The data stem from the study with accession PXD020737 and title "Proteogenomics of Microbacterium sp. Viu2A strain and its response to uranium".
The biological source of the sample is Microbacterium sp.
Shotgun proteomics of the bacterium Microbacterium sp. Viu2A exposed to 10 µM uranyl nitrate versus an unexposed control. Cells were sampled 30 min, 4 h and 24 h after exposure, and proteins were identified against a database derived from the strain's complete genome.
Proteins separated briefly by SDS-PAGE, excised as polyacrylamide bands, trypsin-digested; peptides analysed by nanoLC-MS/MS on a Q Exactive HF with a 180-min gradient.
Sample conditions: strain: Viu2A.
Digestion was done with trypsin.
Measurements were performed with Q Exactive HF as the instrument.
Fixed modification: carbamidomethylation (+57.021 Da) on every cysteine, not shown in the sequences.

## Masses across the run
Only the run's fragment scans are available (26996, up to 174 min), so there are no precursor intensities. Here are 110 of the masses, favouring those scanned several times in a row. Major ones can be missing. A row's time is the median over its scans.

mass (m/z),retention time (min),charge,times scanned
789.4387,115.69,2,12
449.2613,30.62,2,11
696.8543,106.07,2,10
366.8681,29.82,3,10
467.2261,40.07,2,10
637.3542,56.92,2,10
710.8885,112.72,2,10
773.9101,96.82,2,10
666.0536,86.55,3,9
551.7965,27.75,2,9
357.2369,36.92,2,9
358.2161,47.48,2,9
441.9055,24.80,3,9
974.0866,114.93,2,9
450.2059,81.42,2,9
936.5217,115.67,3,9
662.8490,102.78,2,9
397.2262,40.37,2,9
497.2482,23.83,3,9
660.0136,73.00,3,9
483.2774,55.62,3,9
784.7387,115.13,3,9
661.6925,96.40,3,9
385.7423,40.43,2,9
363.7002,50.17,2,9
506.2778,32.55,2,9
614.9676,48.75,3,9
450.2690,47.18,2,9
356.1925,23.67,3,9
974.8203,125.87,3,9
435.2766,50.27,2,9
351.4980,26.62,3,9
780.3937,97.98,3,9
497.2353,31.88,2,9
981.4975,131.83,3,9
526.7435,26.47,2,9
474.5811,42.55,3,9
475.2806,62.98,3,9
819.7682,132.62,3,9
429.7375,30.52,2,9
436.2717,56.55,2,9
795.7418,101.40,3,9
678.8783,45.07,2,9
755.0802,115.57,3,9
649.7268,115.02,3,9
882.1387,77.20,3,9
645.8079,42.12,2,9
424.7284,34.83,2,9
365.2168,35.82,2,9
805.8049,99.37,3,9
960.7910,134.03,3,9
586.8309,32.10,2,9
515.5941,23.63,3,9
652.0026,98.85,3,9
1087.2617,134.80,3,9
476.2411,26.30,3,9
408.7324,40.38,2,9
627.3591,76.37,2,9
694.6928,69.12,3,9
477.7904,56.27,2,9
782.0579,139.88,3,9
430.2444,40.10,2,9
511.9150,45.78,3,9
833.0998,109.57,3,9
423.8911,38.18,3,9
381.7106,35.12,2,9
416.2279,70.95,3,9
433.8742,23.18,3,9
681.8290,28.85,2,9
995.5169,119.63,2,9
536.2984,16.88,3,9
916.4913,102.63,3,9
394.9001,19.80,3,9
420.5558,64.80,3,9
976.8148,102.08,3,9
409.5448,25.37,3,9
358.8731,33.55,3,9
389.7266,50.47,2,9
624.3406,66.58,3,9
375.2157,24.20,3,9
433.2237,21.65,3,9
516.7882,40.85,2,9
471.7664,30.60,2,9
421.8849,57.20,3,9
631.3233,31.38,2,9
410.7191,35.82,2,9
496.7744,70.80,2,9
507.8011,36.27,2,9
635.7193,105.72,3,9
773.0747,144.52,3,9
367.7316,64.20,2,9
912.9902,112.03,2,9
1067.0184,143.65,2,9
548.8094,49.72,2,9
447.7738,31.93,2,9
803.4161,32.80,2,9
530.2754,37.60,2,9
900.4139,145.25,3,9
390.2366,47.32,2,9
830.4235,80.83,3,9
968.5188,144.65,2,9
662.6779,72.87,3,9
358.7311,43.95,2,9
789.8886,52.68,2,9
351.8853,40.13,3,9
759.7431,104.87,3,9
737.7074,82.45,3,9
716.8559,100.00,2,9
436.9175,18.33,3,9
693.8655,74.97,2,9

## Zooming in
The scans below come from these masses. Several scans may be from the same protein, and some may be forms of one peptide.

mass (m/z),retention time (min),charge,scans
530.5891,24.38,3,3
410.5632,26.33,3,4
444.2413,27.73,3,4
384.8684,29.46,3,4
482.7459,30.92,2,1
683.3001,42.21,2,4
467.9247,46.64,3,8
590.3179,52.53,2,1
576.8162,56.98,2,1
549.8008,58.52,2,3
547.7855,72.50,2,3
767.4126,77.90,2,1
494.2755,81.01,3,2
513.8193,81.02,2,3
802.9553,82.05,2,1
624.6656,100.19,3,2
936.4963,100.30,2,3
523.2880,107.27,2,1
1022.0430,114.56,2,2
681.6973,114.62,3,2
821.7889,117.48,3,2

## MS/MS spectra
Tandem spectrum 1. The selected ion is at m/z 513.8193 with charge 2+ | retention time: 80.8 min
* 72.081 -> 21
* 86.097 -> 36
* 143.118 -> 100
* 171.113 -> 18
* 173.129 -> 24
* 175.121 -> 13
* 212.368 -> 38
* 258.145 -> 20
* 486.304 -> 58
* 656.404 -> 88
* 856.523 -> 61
First choice: AVSLGLPTLR
Match confidence: 99%
From: tRNA-2-methylthio-N(6)-dimethylallyladenosine synthase (miaB, A0AAD3X4Y9, Microbacterium maritypicum)
Fragment annotation: 143.118: a2; 656.404: y6; 856.523: y8; 486.304: y4; 86.097: immonium L/I; 72.081: immonium V; 258.145: b3; 171.113: b2; 175.121: y1

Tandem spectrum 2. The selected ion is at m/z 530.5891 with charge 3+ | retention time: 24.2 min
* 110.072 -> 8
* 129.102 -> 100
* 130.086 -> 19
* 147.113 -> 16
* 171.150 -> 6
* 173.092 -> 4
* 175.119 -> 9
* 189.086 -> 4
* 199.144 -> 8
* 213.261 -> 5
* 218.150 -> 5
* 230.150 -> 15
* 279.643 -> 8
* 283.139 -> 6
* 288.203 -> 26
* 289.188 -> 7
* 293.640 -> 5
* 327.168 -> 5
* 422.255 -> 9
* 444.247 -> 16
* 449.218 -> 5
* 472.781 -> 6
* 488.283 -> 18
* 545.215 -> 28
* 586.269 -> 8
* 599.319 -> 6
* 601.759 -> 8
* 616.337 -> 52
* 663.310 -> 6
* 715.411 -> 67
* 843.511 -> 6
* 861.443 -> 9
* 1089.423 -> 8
First choice: REYHSEGDDIVAAK
Match confidence: 99%
From: Triosephosphate isomerase (tpiA, A0AAD3X5J3, Microbacterium maritypicum)
Fragment annotation: 129.102: y1-H2O; 545.215: b9++; 130.086: y1-NH3; 147.113: y1; 1089.423: b9; 110.072: immonium H; 601.759: b10++; 586.269: b4; 289.188: y3; 449.218: b3; 218.150: y2; 293.640: b4++

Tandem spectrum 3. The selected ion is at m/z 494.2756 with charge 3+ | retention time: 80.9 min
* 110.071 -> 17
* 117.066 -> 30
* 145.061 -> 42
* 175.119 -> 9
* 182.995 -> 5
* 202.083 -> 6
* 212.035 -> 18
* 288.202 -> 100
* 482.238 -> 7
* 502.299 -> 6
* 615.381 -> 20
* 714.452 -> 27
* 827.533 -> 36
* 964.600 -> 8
First choice: SGGTDVHLVLVDLR
Match confidence: 99%
From: Serine hydroxymethyltransferase (NMQ05_05625, A0ACD4B882, Microbacterium maritypicum)
Fragment annotation: 288.202: y2; 145.061: b2; 827.533: y7; 117.066: a2; 714.452: y6; 615.381: y5; 110.071: immonium H; 175.119: y1; 964.600: y8; 202.083: b3; 502.299: y4

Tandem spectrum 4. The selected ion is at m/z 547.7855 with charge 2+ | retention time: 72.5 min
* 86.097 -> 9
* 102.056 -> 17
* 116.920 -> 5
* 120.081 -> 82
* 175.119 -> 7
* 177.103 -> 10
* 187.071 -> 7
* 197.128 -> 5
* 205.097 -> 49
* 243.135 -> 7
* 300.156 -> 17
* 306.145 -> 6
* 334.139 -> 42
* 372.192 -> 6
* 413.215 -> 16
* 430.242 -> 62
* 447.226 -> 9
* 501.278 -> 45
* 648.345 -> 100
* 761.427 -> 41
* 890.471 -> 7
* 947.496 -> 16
First choice: FGELFAPGTR
Match confidence: 99%
From: Acetolactate synthase I/II/III large subunit (ilvB, A0A4Y4B804, Microbacterium maritypicum)
Fragment annotation: 648.345: y6; 120.081: immonium F; 430.242: y4; 205.097: b2; 501.278: y5; 334.139: b3; 761.427: y7; 300.156: int. GEL; 102.056: immonium E; 413.215: y4-NH3; 947.496: y9; 177.103: a2; 447.226: b4; 86.097: immonium L/I; 187.071: int. GE; 890.471: y8; 175.119: y1; 243.135: int. EL; 306.145: a3

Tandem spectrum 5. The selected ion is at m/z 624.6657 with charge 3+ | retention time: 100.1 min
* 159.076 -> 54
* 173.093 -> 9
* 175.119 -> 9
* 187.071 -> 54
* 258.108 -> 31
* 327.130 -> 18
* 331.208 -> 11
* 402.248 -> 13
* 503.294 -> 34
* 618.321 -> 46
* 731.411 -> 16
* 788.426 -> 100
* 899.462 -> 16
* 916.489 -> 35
First choice: DAASVGVTAALQGIDTAGVR
Match confidence: 99%
From: Dihydrolipoyl dehydrogenase (pdhD, A0A4Y4B627, Microbacterium maritypicum)
Fragment annotation: 788.426: y8; 187.071: b2; 159.076: a2; 618.321: y6; 916.489: y9; 503.294: y5; 258.108: b3; 327.130: b4-H2O; 899.462: y9-NH3; 731.411: y7; 402.248: y4; 331.208: y3; 173.093: int. TA; 175.119: y1

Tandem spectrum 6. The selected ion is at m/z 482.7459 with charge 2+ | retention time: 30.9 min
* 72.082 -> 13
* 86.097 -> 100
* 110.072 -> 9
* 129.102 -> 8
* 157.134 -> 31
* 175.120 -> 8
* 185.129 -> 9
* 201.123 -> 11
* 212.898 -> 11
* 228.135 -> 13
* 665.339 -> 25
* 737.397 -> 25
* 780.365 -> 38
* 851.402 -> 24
First choice: IADFQNTR
Match confidence: 99%
From: Acyl-CoA dehydrogenase family protein (PWF71_02580, A0AAJ6APV2, Microbacterium maritypicum)
Fragment annotation: 86.097: immonium L/I; 780.365: y6; 157.134: a2; 665.339: y5; 851.402: y7; 185.129: b2; 175.120: y1

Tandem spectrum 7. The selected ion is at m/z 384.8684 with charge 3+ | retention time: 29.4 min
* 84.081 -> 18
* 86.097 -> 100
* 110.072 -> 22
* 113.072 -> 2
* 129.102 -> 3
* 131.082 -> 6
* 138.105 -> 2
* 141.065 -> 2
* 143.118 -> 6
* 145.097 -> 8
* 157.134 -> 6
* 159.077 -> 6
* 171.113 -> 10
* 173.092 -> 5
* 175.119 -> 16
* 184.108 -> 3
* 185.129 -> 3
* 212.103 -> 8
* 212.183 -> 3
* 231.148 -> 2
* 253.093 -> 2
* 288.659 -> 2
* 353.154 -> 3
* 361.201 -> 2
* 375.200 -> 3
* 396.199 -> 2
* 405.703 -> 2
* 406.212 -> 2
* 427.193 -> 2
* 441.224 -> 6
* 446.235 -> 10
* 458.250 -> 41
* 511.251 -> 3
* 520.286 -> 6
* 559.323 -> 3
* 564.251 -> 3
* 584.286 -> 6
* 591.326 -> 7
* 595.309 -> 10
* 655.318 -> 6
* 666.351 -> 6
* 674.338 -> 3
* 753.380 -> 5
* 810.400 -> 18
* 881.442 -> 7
First choice: IGTAGSAHPWR
Match confidence: 99%
From: Acetolactate synthase I/II/III large subunit (ilvB, A0A4Y4B804, Microbacterium maritypicum)
Fragment annotation: 86.097: immonium L/I; 458.250: y3; 110.072: immonium H; 810.400: y7; 175.119: y1; 595.309: y4; 171.113: b2; 145.097: int. TA-CO; 881.442: y8; 666.351: y5; 143.118: a2; 441.224: y8++; 159.077: int. GT; 131.082: int. GT-CO; 173.092: int. TA; 753.380: y6; 511.251: y10-H2O++; 353.154: int. GSAH; 141.065: int. GT-H2O; 361.201: y2; 405.703: y7++

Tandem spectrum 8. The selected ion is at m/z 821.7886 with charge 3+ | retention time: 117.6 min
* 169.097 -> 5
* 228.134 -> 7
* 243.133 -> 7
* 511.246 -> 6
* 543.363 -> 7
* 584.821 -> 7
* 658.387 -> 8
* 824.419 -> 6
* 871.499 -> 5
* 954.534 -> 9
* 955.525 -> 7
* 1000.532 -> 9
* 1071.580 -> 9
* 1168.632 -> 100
First choice: LNVTQGDLIIEVPAENVDLVGVR
Match confidence: 90%
From: CarD family transcriptional regulator (NMQ05_13695, A0ACD4B3E5, Microbacterium maritypicum)
Fragment annotation: 1168.632: y11; 1000.532: y9; 954.534: b9; 1071.580: y10; 658.387: y6; 228.134: b2; 584.821: y11++; 543.363: y5; 243.133: int. IE; 824.419: b8-NH3; 871.499: y8; 169.097: int. PA

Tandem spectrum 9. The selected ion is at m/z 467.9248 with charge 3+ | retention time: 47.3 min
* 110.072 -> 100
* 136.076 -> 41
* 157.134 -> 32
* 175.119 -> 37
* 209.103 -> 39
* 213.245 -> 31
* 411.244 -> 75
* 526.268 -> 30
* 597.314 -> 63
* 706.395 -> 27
First choice: ALLHAAEVADHVR
Match confidence: 90%
From: Dihydrolipoyl dehydrogenase (pdhD, A0A4Y4B627, Microbacterium maritypicum)
Fragment annotation: 110.072: immonium H; 411.244: y3; 597.314: y5; 209.103: int. HA; 175.119: y1; 157.134: a2; 526.268: y4; 706.395: b7

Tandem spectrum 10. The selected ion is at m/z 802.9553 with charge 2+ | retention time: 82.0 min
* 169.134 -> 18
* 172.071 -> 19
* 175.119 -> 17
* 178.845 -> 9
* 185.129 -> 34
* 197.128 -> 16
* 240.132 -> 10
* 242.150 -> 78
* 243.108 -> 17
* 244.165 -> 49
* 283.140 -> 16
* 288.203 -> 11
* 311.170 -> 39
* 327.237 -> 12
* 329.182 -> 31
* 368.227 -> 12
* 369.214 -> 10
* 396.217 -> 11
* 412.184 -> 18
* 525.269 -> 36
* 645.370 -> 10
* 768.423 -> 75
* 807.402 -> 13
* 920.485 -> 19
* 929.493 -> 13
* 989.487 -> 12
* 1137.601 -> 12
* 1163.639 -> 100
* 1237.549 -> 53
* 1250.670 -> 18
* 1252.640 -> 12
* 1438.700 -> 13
First choice: IAGLSPANIPDAQIPK
Match confidence: 90%
From: Dihydrolipoyl dehydrogenase (pdhD, A0A4Y4B627, Microbacterium maritypicum)
Fragment annotation: 1163.639: y11; 242.150: b3; 768.423: y7; 244.165: y2; 525.269: int. PDAQI; 185.129: b2; 329.182: int. AGLS; 412.184: int. PDAQ; 1250.670: y12; 283.140: int. PAN; 369.214: int. LSPA

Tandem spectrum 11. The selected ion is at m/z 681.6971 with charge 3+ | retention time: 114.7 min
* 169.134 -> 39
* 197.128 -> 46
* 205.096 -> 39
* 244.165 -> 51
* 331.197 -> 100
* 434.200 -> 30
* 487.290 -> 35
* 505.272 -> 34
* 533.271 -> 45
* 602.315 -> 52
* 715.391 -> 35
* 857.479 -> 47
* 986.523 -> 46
First choice: FGASAVPVSQLEAALDGVSPK
Match confidence: 99%
From: Triosephosphate isomerase (tpiA, A0AAD3X5J3, Microbacterium maritypicum)
Fragment annotation: 331.197: y3; 602.315: y6; 244.165: y2; 857.479: y9; 986.523: y10; 197.128: int. VP; 533.271: b6; 169.134: int. VP-CO; 205.096: b2; 715.391: y7; 487.290: y5; 505.272: a6; 434.200: b5

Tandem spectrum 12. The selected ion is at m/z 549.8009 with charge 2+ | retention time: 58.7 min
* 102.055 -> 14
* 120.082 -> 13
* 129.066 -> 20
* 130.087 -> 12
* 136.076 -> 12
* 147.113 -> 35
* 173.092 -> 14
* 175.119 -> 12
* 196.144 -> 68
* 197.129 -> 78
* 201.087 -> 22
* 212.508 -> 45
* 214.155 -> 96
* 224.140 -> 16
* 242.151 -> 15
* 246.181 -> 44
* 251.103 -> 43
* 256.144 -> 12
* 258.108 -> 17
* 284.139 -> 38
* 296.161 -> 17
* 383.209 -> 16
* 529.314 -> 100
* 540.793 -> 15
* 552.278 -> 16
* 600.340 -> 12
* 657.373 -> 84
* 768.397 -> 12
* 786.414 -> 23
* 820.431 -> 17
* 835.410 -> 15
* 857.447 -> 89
First choice: QIAEGAPWVK
Match confidence: 99%
From: Phosphoenolpyruvate carboxykinase [GTP] (pckG, A0AAD3X5A3, Microbacterium maritypicum)
Fragment annotation: 529.314: y4; 214.155: a2; 857.447: y8; 657.373: y6; 246.181: y2; 284.139: int. PW; 147.113: y1; 786.414: y7; 201.087: int. AE; 129.066: int. GA; 296.161: b3-NH3; 258.108: int. AEG; 383.209: int. PWV; 224.140: b2-H2O; 552.278: b6-H2O; 835.410: b8-H2O; 540.793: parent-H2O++; 242.151: b2; 173.092: int. AE-CO; 102.055: immonium E; 768.397: y7-H2O; 130.087: y1-NH3; 256.144: int. PW-CO

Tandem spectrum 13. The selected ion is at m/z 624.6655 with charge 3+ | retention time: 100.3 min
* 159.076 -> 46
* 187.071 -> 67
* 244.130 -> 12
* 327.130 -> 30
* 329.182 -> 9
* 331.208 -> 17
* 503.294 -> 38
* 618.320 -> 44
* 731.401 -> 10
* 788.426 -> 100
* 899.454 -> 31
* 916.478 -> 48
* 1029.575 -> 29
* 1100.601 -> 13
The same precursor as scan 5 and at about the same time. Shared peaks include scan 5's b2, y3, y5, y6, y7, y8 and y9.
First choice: DAASVGVTAALQGIDTAGVR
Match confidence: 90%
From: Dihydrolipoyl dehydrogenase (pdhD, A0A4Y4B627, Microbacterium maritypicum)
Fragment annotation: 788.426: y8; 187.071: b2; 916.478: y9; 159.076: a2; 618.320: y6; 503.294: y5; 899.454: y9-NH3; 327.130: b4-H2O; 1029.575: y10; 331.208: y3; 1100.601: y11; 244.130: int. SVG; 731.401: y7; 329.182: int. AASV

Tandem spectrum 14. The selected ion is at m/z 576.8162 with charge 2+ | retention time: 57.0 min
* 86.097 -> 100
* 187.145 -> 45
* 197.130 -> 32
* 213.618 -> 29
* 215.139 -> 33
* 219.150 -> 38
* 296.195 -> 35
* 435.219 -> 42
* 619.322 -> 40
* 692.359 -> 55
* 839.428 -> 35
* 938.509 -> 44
First choice: LTVFTGVSGSGK
Match confidence: 90%
From: UvrABC system protein A (MLI01_08980, A0A4Y4B7Z9, Microbacterium maritypicum)
Fragment annotation: 86.097: immonium L/I; 692.359: y8; 187.145: a2; 938.509: y10; 435.219: y5; 839.428: y9; 296.195: b3-H2O; 215.139: b2; 197.130: b2-H2O

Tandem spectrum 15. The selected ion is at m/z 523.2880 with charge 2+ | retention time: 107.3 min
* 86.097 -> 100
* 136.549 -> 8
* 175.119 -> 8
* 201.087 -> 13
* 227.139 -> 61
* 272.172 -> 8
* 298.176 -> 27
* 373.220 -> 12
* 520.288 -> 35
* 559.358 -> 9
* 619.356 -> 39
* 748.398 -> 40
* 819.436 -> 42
First choice: [Acetyl]-AIAEVFTPR
Match confidence: 99%
From: Phosphoenolpyruvate carboxykinase [GTP] (pckG, A0AAD3X5A3, Microbacterium maritypicum)
Fragment annotation: 86.097: immonium L/I; 227.139: b2; 819.436: y7; 748.398: y6; 619.356: y5; 520.288: y4; 298.176: b3; 201.087: int. AE; 373.220: y3; 175.119: y1; 272.172: y2

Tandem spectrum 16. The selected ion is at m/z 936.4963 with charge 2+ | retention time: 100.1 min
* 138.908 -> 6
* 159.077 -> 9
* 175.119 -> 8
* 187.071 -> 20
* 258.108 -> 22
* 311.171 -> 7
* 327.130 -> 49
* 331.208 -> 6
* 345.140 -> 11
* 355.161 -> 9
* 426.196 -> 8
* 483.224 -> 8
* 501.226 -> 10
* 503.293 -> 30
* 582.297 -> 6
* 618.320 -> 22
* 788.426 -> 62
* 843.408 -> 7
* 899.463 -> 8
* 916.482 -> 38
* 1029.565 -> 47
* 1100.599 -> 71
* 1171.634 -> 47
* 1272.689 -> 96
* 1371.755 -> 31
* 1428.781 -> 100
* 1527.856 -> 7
Same neutral mass as scan 5, in a different charge state and at about the same time. The peaks in common include scan 5's b2, b3, y1, y3, y5, y6, y8 and y9.
First choice: DAASVGVTAALQGIDTAGVR
Match confidence: 99%
From: Dihydrolipoyl dehydrogenase (pdhD, A0A4Y4B627, Microbacterium maritypicum)
Fragment annotation: 1428.781: y15; 1272.689: y13; 1100.599: y11; 788.426: y8; 327.130: b4-H2O; 1171.634: y12; 1029.565: y10; 916.482: y9; 1371.755: y14; 503.293: y5; 258.108: b3; 618.320: y6; 187.071: b2; 345.140: b4; 501.226: b6; 159.077: a2; 426.196: b5-H2O; 175.119: y1; 899.463: y9-NH3; 483.224: b6-H2O; 1527.856: y16; 331.208: y3

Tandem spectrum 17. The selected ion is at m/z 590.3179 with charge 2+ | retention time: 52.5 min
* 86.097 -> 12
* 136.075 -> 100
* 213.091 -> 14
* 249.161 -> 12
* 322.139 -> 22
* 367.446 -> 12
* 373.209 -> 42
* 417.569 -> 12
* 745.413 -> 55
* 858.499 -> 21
First choice: TGYITGITPEK
Match confidence: 90%
From: Glutamate synthase (MLI01_18760, A0A4Y4B5C8, Microbacterium maritypicum)
Fragment annotation: 136.075: immonium Y; 745.413: y7; 373.209: y3; 322.139: b3; 858.499: y8; 86.097: immonium L/I

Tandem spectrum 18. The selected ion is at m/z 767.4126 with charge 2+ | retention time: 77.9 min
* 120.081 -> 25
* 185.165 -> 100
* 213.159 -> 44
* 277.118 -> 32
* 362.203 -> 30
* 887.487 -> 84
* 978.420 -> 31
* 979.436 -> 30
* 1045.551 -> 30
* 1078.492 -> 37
First choice: IVFEGTPTDLVSQK
Match confidence: 90%
From: UvrABC system protein A (MLI01_08980, A0A4Y4B7Z9, Microbacterium maritypicum)
Fragment annotation: 185.165: a2; 887.487: y8; 213.159: b2; 277.118: int. FE; 362.203: y3; 1045.551: y10; 120.081: immonium F

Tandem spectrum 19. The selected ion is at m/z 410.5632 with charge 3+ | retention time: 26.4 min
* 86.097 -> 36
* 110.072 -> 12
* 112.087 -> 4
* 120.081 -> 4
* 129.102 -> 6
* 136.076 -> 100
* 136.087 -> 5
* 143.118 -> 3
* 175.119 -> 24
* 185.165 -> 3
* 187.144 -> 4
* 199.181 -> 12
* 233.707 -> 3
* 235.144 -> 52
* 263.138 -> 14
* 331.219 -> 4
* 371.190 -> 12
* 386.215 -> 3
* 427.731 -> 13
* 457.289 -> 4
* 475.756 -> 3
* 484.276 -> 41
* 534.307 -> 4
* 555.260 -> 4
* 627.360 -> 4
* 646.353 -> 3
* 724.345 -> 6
First choice: YVIIGHSERR
Match confidence: 99%
From: Triosephosphate isomerase (tpiA, A0AAD3X5J3, Microbacterium maritypicum)
Fragment annotation: 136.076: immonium Y; 235.144: a2; 484.276: y8++; 86.097: immonium L/I; 175.119: y1; 263.138: b2; 427.731: y7++; 371.190: y6++; 110.072: immonium H; 724.345: y6-NH3; 331.219: y2; 112.087: immonium R-NH3; 475.756: y8-NH3++

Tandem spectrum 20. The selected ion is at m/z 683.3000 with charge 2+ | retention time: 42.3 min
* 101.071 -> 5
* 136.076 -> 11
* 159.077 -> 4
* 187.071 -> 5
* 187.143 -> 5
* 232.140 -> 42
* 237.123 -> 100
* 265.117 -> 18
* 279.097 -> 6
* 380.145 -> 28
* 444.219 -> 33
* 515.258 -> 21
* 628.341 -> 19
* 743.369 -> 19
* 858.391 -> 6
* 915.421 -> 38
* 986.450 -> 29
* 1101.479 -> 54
First choice: TYDAGDDLAPDGR
Match confidence: 99%
From: Acetolactate synthase I/II/III large subunit (ilvB, A0A4Y4B804, Microbacterium maritypicum)
Fragment annotation: 237.123: a2; 1101.479: y11; 232.140: y2; 915.421: y9; 444.219: y4; 986.450: y10; 380.145: b3; 515.258: y5; 628.341: y6; 743.369: y7; 265.117: b2; 136.076: immonium Y; 858.391: y8; 279.097: int. YD; 187.071: int. DA; 159.077: int. DA-CO

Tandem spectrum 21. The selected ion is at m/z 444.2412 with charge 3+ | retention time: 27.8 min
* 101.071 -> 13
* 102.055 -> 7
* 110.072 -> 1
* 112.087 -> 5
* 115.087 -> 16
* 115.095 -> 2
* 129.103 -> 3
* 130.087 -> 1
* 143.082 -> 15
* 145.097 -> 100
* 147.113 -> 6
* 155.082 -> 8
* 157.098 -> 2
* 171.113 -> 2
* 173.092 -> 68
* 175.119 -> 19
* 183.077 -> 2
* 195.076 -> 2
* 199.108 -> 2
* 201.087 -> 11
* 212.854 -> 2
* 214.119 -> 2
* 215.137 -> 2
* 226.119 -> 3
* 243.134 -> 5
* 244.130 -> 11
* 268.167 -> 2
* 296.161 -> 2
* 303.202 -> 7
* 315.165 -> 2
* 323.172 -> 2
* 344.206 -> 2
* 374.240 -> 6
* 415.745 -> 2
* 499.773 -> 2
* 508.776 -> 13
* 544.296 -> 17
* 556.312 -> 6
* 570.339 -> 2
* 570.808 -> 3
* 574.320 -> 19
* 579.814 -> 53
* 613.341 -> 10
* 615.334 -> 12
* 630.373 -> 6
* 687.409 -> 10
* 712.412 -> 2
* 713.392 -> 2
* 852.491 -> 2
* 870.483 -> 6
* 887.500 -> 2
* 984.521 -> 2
First choice: TAAAEGTVGELRR
Match confidence: 99%
From: Phosphoenolpyruvate carboxykinase [GTP] (pckG, A0AAD3X5A3, Microbacterium maritypicum)
Fragment annotation: 145.097: a2; 173.092: b2; 579.814: y11++; 175.119: y1; 544.296: y10++; 115.087: int. AA-CO; 143.082: int. AA; 508.776: y9++; 615.334: y12++; 201.087: int. AE; 244.130: b3; 613.341: y5-NH3; 155.082: b2-H2O; 102.055: immonium E; 630.373: y5; 870.483: y8-NH3; 243.134: int. EL; 112.087: immonium R-NH3; 226.119: b3-H2O; 129.103: int. VG-CO; 570.808: y11-H2O++; 183.077: int. AE-H2O; 499.773: y9-H2O++; 712.412: y6-NH3; 214.119: int. AAA; 315.165: b4; 887.500: y8; 215.137: int. EL-CO; 415.745: y7++; 157.098: int. VG

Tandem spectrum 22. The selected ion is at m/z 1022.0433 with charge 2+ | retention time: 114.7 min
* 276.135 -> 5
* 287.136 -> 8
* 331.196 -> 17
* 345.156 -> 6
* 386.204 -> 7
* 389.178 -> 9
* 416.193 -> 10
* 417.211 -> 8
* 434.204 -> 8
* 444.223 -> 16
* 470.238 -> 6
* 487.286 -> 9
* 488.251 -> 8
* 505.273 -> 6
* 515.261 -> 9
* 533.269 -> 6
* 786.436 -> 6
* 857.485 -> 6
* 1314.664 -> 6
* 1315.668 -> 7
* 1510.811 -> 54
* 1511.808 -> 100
Same neutral mass as scan 11, at another charge and at about the same time. Recurring here: scan 11's b5, b6, y3, y5 and y9.
First choice: FGASAVPVSQLEAALDGVSPK
Match confidence: 90%
From: Triosephosphate isomerase (tpiA, A0AAD3X5J3, Microbacterium maritypicum)
Fragment annotation: 1510.811: y15; 331.196: y3; 416.193: b5-H2O; 487.286: y5; 515.261: b6-H2O; 434.204: b5; 287.136: int. GASA; 1315.668: y13 isotope; 505.273: a6; 345.156: b4-H2O; 857.485: y9; 533.269: b6; 786.436: y8; 1314.664: y13; 276.135: b3

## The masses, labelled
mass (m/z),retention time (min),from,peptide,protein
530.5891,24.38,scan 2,REYHSEGDDIVAAK,tpiA
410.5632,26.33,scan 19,YVIIGHSERR,tpiA
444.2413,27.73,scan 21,TAAAEGTVGELRR,pckG
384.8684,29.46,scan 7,IGTAGSAHPWR,ilvB
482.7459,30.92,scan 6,IADFQNTR,Acyl-CoA dehydrogenase family protein (A0AAJ6APV2)
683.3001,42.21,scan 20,TYDAGDDLAPDGR,ilvB
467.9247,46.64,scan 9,ALLHAAEVADHVR,pdhD
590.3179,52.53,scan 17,TGYITGITPEK,Glutamate synthase (A0A4Y4B5C8)
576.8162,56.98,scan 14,LTVFTGVSGSGK,UvrABC system protein A (A0A4Y4B7Z9)
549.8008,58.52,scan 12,QIAEGAPWVK,pckG
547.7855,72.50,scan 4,FGELFAPGTR,ilvB
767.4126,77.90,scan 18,IVFEGTPTDLVSQK,UvrABC system protein A (A0A4Y4B7Z9)
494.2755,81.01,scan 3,SGGTDVHLVLVDLR,Serine hydroxymethyltransferase (A0ACD4B882)
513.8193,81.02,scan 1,AVSLGLPTLR,miaB
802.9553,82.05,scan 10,IAGLSPANIPDAQIPK,pdhD
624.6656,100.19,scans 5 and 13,DAASVGVTAALQGIDTAGVR,pdhD
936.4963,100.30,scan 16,DAASVGVTAALQGIDTAGVR,pdhD
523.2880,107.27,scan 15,[Acetyl]-AIAEVFTPR,pckG
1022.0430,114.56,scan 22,FGASAVPVSQLEAALDGVSPK,tpiA
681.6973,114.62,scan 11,FGASAVPVSQLEAALDGVSPK,tpiA
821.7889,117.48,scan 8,LNVTQGDLIIEVPAENVDLVGVR,CarD family transcriptional regulator (A0ACD4B3E5)

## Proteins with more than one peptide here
- Scans 2, 11, 19 and 22: 3 peptides of Triosephosphate isomerase (tpiA, A0AAD3X5J3, Microbacterium maritypicum). These scans cover residues 100-122 and 147-167 of its 263 residues.
- Scans 4, 7 and 20: 3 peptides of Acetolactate synthase I/II/III large subunit (ilvB, A0A4Y4B804, Microbacterium maritypicum). These scans cover residues 281-290, 324-334 and 344-356 of its 549 residues.
- Scans 5, 9, 10, 13 and 16: 3 peptides of Dihydrolipoyl dehydrogenase (pdhD, A0A4Y4B627, Microbacterium maritypicum). These scans cover residues 53-85 and 324-339 of its 457 residues.
- Scans 12, 15 and 21: 3 peptides of Phosphoenolpyruvate carboxykinase [GTP] (pckG, A0AAD3X5A3, Microbacterium maritypicum). These scans cover residues 2-10, 184-193 and 461-473 of its 620 residues.
- Scans 14 and 18: 2 peptides of UvrABC system protein A (MLI01_08980, A0A4Y4B7Z9, Microbacterium maritypicum). These scans cover residues 36-47 and 758-771 of its 785 residues.